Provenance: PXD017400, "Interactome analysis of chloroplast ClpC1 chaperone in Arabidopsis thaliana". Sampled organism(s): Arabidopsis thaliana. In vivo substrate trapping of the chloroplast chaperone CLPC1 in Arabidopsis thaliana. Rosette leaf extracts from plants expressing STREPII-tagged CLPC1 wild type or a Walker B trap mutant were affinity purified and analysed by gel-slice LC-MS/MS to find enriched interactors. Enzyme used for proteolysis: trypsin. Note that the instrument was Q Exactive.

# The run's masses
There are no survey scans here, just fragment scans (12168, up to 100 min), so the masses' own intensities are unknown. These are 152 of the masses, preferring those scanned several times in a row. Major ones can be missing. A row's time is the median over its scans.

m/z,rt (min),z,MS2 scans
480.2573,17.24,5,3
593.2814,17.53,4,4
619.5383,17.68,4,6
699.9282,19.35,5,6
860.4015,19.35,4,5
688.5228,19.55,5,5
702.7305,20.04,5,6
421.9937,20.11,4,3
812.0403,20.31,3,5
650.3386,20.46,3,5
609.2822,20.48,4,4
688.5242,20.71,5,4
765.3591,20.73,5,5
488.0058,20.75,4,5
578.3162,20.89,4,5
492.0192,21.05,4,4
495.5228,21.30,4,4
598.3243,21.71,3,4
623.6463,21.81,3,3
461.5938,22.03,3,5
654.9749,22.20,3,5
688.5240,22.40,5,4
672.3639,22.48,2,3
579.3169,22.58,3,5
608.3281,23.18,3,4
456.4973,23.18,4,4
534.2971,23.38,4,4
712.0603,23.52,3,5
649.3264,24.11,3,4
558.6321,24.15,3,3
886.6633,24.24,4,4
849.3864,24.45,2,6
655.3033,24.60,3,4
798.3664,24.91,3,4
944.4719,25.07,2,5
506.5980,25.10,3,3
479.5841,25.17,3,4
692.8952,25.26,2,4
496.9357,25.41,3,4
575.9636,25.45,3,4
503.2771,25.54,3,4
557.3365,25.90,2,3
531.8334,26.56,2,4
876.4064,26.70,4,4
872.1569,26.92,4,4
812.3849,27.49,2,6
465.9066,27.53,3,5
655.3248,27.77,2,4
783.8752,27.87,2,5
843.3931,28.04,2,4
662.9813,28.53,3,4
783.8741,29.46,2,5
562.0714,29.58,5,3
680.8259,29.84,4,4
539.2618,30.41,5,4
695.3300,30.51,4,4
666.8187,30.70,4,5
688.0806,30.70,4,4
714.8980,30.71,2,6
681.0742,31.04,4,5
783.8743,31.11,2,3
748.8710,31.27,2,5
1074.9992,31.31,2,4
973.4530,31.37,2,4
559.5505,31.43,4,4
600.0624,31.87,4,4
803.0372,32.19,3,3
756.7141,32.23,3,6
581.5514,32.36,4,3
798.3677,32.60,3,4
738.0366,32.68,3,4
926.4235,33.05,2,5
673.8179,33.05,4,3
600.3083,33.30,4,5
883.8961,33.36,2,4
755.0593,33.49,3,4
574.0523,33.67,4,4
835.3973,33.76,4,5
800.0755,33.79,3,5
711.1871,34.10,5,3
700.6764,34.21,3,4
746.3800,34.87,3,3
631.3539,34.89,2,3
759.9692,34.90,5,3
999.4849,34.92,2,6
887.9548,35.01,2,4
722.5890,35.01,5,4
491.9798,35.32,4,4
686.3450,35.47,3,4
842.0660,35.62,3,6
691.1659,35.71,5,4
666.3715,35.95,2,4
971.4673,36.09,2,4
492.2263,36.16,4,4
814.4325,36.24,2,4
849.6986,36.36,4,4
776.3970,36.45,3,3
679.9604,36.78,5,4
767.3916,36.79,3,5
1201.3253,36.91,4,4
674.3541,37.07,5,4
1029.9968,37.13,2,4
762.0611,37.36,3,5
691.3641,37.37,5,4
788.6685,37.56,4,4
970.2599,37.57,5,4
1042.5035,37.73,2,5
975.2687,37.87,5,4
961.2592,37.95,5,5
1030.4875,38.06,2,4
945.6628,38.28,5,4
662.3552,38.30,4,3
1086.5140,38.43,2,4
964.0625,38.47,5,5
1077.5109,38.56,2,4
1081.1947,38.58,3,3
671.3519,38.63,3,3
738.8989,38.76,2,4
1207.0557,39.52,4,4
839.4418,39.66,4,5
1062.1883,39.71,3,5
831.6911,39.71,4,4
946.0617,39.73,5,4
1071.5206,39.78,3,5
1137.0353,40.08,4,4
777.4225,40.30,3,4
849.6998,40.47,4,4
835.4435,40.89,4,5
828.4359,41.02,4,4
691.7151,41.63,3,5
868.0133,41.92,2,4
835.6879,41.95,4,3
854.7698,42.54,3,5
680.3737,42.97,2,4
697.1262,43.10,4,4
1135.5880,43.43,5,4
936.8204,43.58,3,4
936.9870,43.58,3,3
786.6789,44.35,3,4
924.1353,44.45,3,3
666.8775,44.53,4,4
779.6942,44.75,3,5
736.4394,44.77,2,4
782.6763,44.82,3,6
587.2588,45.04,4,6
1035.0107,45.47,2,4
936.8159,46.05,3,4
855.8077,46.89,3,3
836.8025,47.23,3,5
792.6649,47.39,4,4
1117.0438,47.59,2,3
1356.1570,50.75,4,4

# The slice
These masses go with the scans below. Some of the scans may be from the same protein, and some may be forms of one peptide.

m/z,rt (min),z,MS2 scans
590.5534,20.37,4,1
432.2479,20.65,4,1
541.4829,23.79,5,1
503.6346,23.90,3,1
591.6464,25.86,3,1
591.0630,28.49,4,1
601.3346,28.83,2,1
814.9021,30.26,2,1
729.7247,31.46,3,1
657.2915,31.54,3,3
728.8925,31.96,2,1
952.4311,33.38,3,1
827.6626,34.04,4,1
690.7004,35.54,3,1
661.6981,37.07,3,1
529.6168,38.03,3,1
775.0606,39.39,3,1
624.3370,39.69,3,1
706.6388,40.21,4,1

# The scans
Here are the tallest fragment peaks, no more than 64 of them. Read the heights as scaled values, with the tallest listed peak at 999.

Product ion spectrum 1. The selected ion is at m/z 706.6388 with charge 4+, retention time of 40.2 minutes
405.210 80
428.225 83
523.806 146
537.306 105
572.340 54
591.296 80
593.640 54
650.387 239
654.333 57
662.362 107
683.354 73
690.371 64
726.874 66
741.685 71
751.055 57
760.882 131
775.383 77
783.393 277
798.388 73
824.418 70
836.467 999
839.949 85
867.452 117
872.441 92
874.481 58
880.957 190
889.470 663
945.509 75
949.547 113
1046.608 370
Likeliest peptide: VIINYRDAKEYLQGNPLWLQYVK
Chance of being right: 90%
Source protein: Small ribosomal subunit protein uS9c (RPS9, Q9XJ27)
Fragment assignments: {"y8²⁺": 523.81, "y4": 537.31, "internal WLQY": 591.30, "y5": 650.39, "b11²⁺": 683.35, "y6": 836.47, "y14-NH3²⁺": 867.45, "b7": 874.48, "b15-NH3²⁺": 880.96, "b15²⁺": 889.47, "b8": 945.51, "y7": 949.55, "y8": 1046.61}

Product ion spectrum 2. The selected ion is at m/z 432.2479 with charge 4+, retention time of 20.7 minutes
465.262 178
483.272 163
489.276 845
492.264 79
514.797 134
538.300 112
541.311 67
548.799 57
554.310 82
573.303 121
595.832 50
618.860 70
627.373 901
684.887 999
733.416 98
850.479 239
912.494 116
Likeliest peptide: IFPDKPVTVRPAETR
Chance of being right: 99%
Source protein: Large ribosomal subunit protein uL16c (rpl16, P56793)
Fragment assignments: {"y8²⁺": 465.26, "y13³⁺": 489.28, "y9²⁺": 514.80, "y14³⁺": 538.30, "y5": 573.30, "y11-NH3²⁺": 618.86, "y11²⁺": 627.37, "y12²⁺": 684.89, "y13²⁺": 733.42, "y8-NH3": 912.49}

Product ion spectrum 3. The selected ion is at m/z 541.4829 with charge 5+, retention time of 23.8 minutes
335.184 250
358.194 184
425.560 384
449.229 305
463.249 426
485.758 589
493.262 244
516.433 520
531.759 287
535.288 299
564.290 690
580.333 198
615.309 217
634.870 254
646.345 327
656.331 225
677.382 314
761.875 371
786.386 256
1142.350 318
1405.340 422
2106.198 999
Likeliest peptide: SNKHLYVQVIDDTKM[Oxidation]HTLASASTK
Chance of being right: 90%
Source protein: Large ribosomal subunit protein uL18c (RPL18, Q9SX68)
Fragment assignments: {"b4-H2O": 449.23, "b8²⁺": 485.76, "y5": 493.26, "y10²⁺": 531.76, "b9²⁺": 535.29, "y6": 564.29, "y12²⁺": 646.35, "y7": 677.38}

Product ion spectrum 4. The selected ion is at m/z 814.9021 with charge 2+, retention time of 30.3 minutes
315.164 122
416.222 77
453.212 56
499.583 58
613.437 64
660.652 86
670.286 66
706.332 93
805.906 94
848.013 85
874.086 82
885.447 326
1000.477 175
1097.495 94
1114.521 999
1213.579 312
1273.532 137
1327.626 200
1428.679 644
Likeliest peptide: TVTNVNDGEFTYLR
Chance of being right: 90%
Source protein: Subtilisin-like protease SBT4.1 (SBT4.1, F4IG09)
Fragment assignments: {"b4": 416.22, "y12-NH3²⁺": 706.33, "parent-H2O²⁺": 805.91, "y7": 885.45, "y8": 1000.48, "y9-NH3": 1097.50, "y9": 1114.52, "y10": 1213.58, "y11": 1327.63, "y12": 1428.68}

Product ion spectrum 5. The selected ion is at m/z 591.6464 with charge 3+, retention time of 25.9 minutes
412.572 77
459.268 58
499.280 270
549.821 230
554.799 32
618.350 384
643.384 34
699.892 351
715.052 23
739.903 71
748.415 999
Likeliest peptide: GGYPYHGRIEALAAAAR
Chance of being right: 90%
Source protein: Large ribosomal subunit protein uL18c (RPL18, Q9SX68)
Fragment assignments: {"y5": 459.27, "y11²⁺": 549.82, "y12²⁺": 618.35, "y7": 643.38, "y13²⁺": 699.89, "y14-NH3²⁺": 739.90, "y14²⁺": 748.42}

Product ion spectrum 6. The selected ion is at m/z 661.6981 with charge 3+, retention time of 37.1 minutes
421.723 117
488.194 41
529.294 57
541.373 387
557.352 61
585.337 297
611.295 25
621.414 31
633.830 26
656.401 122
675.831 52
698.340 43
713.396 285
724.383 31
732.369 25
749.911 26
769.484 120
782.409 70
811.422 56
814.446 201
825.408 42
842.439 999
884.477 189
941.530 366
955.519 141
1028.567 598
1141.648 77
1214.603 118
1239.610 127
Likeliest peptide: SREVLQELSGDLDPIIAK
Chance of being right: 90%
Source protein: Uncharacterized protein (AXX17_At3g56830, A0A178VJL9)
Fragment assignments: {"b7²⁺": 421.72, "y5": 541.37, "b5": 585.34, "y6": 656.40, "b6": 713.40, "y7": 769.48, "a7": 814.45, "b7-NH3": 825.41, "b7": 842.44, "y9": 941.53, "b8": 955.52, "y10": 1028.57, "y11": 1141.65, "b11": 1214.60}

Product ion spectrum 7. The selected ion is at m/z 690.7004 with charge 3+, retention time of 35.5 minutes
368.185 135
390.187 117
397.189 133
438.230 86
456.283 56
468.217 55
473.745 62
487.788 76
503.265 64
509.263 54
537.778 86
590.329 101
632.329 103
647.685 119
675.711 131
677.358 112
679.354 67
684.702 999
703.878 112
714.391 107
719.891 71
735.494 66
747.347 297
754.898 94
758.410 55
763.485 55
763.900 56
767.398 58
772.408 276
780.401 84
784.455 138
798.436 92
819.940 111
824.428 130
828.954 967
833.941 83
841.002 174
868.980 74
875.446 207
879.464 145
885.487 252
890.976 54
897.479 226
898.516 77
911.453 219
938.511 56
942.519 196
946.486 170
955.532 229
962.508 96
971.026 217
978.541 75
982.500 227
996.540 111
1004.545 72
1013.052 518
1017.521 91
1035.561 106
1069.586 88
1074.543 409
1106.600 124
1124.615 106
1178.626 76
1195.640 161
Likeliest peptide: EGNIIDRVVGAAKDEINEK
Chance of being right: 99%
Source protein: Thioredoxin H5 (TRX5, Q39241)
Fragment assignments: {"y7²⁺": 438.23, "y8²⁺": 473.75, "y9²⁺": 509.26, "y10²⁺": 537.78, "y5": 632.33, "y18³⁺": 647.69, "parent-H2O³⁺": 684.70, "b14²⁺": 719.89, "y6": 747.35, "y14-NH3²⁺": 763.90, "y14²⁺": 772.41, "b7-H2O": 780.40, "y15-H2O²⁺": 819.94, "y15²⁺": 828.95, "y7": 875.45, "b8-H2O": 879.46, "y16²⁺": 885.49, "b8": 897.48, "y17²⁺": 942.52, "y8": 946.49, "b18²⁺": 962.51, "y18²⁺": 971.03, "b9-H2O": 978.54, "b9": 996.54, "y9": 1017.52, "b10-H2O": 1035.56, "y10": 1074.54, "b11-H2O": 1106.60, "b11": 1124.62, "b12-NH3": 1178.63, "b12": 1195.64}

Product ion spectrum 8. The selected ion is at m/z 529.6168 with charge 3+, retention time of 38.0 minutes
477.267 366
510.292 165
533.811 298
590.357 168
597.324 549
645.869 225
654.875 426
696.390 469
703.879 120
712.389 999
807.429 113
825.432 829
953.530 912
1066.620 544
Likeliest peptide: YDEIIKEVSSYLK
Chance of being right: 99%
Source protein: Elongation factor 1-alpha 1 (A1, P0DH99)
Fragment assignments: {"y8²⁺": 477.27, "y4": 510.29, "y9²⁺": 533.81, "y10²⁺": 590.36, "y5": 597.32, "y11-H2O²⁺": 645.87, "y11²⁺": 654.88, "y6": 696.39, "y12-NH3²⁺": 703.88, "y12²⁺": 712.39, "y7-H2O": 807.43, "y7": 825.43, "y8": 953.53, "y9": 1066.62}

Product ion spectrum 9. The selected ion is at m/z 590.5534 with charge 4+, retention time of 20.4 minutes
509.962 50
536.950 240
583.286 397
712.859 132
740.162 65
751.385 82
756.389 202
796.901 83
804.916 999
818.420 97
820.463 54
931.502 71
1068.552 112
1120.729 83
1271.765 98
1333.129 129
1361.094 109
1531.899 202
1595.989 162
Likeliest peptide: KNQPDPAPSENLHIQKWNSR
Chance of being right: 90%
Source protein: hypothetical protein (AXX17_At1g17890, A0A178W6J0)
Fragment assignments: {"y13³⁺": 536.95, "b5": 583.29, "y11²⁺": 712.86, "b7": 751.39, "y12²⁺": 756.39, "y13²⁺": 804.92, "y6": 818.42, "y7": 931.50, "y8": 1068.55}

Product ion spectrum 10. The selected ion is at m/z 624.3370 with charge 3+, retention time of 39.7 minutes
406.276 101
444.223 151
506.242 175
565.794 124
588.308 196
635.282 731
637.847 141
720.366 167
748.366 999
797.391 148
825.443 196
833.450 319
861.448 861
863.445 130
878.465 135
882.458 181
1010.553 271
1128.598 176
Likeliest peptide: ARYDEIIK[Carbamidomethyl]EVSSYLK
Chance of being right: 55%
Not ruled out: ARYDEIIKE[Carbamidomethyl]VSSYLK (prob. 20%)
Source protein: Elongation factor 1-alpha 1 (A1, P0DH99), if the peptide is right
Fragment assignments (first sequence): {"b4": 506.24, "b9²⁺": 588.31, "b5": 635.28, "b10²⁺": 637.85, "a6": 720.37, "b6": 748.37, "b13-H2O²⁺": 797.39, "y7": 825.44, "b7": 861.45, "y8": 1010.55}

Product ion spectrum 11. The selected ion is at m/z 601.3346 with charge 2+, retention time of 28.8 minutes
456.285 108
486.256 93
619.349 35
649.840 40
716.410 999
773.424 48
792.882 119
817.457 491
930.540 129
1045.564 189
Likeliest peptide: GVDITPYPIAR
Chance of being right: 99%
Source protein: MD-2-related lipid recognition domain-containing protein / ML domain-containing protein (At3g11780, F4J7G5)
Fragment assignments: {"y4": 456.29, "b5": 486.26, "y5": 619.35, "y6": 716.41, "y7": 817.46, "y8": 930.54, "y9": 1045.56}

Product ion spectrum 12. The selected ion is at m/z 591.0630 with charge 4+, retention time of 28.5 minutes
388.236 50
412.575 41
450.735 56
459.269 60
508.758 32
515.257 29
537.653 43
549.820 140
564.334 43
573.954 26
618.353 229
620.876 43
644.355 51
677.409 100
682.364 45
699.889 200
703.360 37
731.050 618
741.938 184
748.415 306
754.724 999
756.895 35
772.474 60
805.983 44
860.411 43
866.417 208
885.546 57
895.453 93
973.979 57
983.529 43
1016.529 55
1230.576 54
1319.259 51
Relative to scan 5, the neutral mass is about 588.31 Da heavier. The peaks in common include that scan's y5, y11²⁺, y12²⁺, y13²⁺ and y14²⁺.
Likeliest peptide: VAFDRGGYPYHGRIEALAAAAR
Chance of being right: 90%
Source protein: Large ribosomal subunit protein uL18c (RPL18, Q9SX68)
Fragment assignments: {"y4": 388.24, "y12³⁺": 412.58, "y5": 459.27, "y11²⁺": 549.82, "y12²⁺": 618.35, "b19³⁺": 682.36, "y13²⁺": 699.89, "b7": 703.36, "y20³⁺": 731.05, "y14²⁺": 748.42, "y21³⁺": 754.72, "b8": 866.42, "b16²⁺": 895.45}

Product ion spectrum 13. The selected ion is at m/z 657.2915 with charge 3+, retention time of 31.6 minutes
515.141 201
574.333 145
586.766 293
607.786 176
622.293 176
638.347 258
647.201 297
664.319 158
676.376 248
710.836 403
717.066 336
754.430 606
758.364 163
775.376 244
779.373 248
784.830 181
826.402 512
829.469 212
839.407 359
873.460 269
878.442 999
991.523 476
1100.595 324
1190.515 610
Likeliest peptide: none found

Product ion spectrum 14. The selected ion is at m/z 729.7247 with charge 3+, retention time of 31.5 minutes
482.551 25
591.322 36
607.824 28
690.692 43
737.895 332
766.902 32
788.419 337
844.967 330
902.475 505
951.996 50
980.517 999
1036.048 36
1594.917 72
Likeliest peptide: VQGVDITPYPIARGEPATFR
Chance of being right: 90%
Source protein: MD-2-related lipid recognition domain-containing protein / ML domain-containing protein (At3g11780, F4J7G5)
Fragment assignments: {"y5": 591.32, "y11²⁺": 607.82, "y13²⁺": 737.90, "y14²⁺": 788.42, "y15²⁺": 844.97, "y16²⁺": 902.48, "y17²⁺": 952.00, "y18²⁺": 980.52, "y19-NH3²⁺": 1036.05}

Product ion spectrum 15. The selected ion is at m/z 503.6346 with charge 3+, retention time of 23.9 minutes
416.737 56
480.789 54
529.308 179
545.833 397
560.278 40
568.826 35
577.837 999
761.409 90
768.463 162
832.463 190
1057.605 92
Likeliest peptide: AGLIPPKPM[Oxidation]VVVGSK
Chance of being right: 90%
Source protein: Small ribosomal subunit protein bS16cy (RPS16-1, O65686)
Fragment assignments: {"y8²⁺": 416.74, "y9²⁺": 480.79, "y10²⁺": 529.31, "y11-CH4SO²⁺": 545.83, "y11-H2O²⁺": 568.83, "y11²⁺": 577.84, "y8-CH4SO": 768.46, "y8": 832.46, "y10": 1057.61}

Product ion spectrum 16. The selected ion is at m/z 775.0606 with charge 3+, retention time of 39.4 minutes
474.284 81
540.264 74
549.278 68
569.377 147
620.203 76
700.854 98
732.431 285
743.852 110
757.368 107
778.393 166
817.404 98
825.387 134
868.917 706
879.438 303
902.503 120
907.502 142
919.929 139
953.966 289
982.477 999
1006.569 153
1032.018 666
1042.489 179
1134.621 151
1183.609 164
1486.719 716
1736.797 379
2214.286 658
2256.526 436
Likeliest peptide: IFVGGISYSTDEFGLREAFSK
Chance of being right: 90%
Source protein: Glycine-rich RNA-binding protein 5, mitochondrial (RBG5, Q9C909)
Fragment assignments: {"internal FGLR": 474.28, "y13²⁺": 743.85, "y14²⁺": 825.39, "y15²⁺": 868.92, "y8": 907.50, "y17²⁺": 953.97, "y18²⁺": 982.48, "y19²⁺": 1032.02, "y10": 1183.61, "y13": 1486.72, "y15": 1736.80}

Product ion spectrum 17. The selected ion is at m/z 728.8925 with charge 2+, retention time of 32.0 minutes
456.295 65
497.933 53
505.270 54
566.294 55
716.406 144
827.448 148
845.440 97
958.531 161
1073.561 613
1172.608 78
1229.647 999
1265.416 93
Likeliest peptide: VQGVDIT[Formyl]PYPIAR
Chance of being right: 90%
Source protein: MD-2-related lipid recognition domain-containing protein / ML domain-containing protein (At3g11780, F4J7G5)
Fragment assignments: {"y4": 456.30, "y6": 716.41, "y7": 845.44, "y8": 958.53, "y9": 1073.56, "y11": 1229.65}

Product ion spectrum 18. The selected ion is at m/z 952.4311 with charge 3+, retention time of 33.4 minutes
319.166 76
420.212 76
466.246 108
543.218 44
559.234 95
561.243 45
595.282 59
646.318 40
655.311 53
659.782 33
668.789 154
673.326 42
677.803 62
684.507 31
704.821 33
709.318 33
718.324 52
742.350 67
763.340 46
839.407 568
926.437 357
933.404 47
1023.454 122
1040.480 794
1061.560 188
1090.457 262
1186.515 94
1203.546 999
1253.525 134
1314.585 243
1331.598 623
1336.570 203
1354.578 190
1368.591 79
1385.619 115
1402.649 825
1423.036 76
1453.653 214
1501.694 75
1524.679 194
Likeliest peptide: SKEDGGVGSDSAYTVAQYNSPFEFSGR
Chance of being right: 99%
Source protein: hypothetical protein (AXX17_At1g17890, A0A178W6J0)
Fragment assignments: {"y3": 319.17, "y7²⁺": 420.21, "y4": 466.25, "y5": 595.28, "b7-H2O": 655.31, "b14-H2O²⁺": 668.79, "b7": 673.33, "b14²⁺": 677.80, "b15-H2O²⁺": 718.32, "y6": 742.35, "y7": 839.41, "y8": 926.44, "y9-NH3": 1023.45, "y9": 1040.48, "b12": 1090.46, "y10-NH3": 1186.52, "y10": 1203.55, "b13": 1253.53, "y11-NH3": 1314.59, "y11": 1331.60, "b14-H2O": 1336.57, "b14": 1354.58, "y12-NH3": 1385.62, "y12": 1402.65, "b15": 1453.65, "y13": 1501.69, "b16": 1524.68}

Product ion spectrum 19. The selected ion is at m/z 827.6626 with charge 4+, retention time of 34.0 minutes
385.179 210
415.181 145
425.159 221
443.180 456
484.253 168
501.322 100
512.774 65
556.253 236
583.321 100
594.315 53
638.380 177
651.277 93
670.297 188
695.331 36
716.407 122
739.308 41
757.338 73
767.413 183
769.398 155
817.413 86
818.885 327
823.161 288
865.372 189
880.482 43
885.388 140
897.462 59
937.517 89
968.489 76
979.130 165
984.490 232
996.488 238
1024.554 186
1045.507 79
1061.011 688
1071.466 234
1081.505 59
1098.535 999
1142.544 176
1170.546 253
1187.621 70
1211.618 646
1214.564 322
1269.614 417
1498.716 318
Likeliest peptide: TRYDDVDLITIRENTEGEYSGLEHQVVR
Chance of being right: 90%
Source protein: Isocitrate dehydrogenase [NAD] catalytic subunit 5, mitochondrial (IDH5, Q945K7)
Fragment assignments: {"y4": 501.32, "y9²⁺": 512.77, "y10²⁺": 594.32, "y5": 638.38, "b5": 651.28, "y6": 767.41, "parent-H2O⁴⁺": 823.16, "b7": 865.37, "y8": 937.52, "b25³⁺": 979.13, "b17²⁺": 996.49, "y9": 1024.55, "b18²⁺": 1061.01, "b19²⁺": 1142.54, "y10": 1187.62, "b21²⁺": 1214.56}

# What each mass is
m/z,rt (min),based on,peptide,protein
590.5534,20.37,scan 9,KNQPDPAPSENLHIQKWNSR,hypothetical protein (A0A178W6J0)
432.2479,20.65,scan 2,IFPDKPVTVRPAETR,rpl16
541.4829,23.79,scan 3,SNKHLYVQVIDDTKM[Oxidation]HTLASASTK,RPL18
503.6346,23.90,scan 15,AGLIPPKPM[Oxidation]VVVGSK,RPS16-1
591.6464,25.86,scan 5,GGYPYHGRIEALAAAAR,RPL18
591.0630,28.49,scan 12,VAFDRGGYPYHGRIEALAAAAR,RPL18
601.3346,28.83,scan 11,GVDITPYPIAR,MD-2-related lipid recognition domain-containing protein / ML domain-containing protein (F4J7G5)
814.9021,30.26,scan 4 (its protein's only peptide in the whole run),TVTNVNDGEFTYLR,SBT4.1 (rests on one peptide)
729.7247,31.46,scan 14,VQGVDITPYPIARGEPATFR,MD-2-related lipid recognition domain-containing protein / ML domain-containing protein (F4J7G5)
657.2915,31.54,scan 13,not assigned,-
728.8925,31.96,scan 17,VQGVDIT[Formyl]PYPIAR,MD-2-related lipid recognition domain-containing protein / ML domain-containing protein (F4J7G5)
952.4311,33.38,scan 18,SKEDGGVGSDSAYTVAQYNSPFEFSGR,hypothetical protein (A0A178W6J0)
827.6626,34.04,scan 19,TRYDDVDLITIRENTEGEYSGLEHQVVR,IDH5
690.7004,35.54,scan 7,EGNIIDRVVGAAKDEINEK,TRX5
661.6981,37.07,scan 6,SREVLQELSGDLDPIIAK,Uncharacterized protein (A0A178VJL9)
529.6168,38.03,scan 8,YDEIIKEVSSYLK,A1
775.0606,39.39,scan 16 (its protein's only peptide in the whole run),IFVGGISYSTDEFGLREAFSK,RBG5 (rests on one peptide)
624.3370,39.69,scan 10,ARYDEIIK[Carbamidomethyl]EVSSYLK (uncertain),"A1, if the peptide is right"
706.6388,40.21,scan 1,VIINYRDAKEYLQGNPLWLQYVK,RPS9

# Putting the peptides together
- Scans 3, 5 and 12: 3 peptides of Large ribosomal subunit protein uL18c (RPL18, Q9SX68). These scans cover residues 82-105 and 143-164 of its 170 residues.
- Scans 9 and 18: 2 peptides of hypothetical protein (AXX17_At1g17890, A0A178W6J0). These scans cover residues 136-155 and 194-220 of its 232 residues.
- Scans 11, 14 and 17: 3 peptides of MD-2-related lipid recognition domain-containing protein / ML domain-containing protein (At3g11780, F4J7G5). These scans cover residues 40-59 of its 171 residues.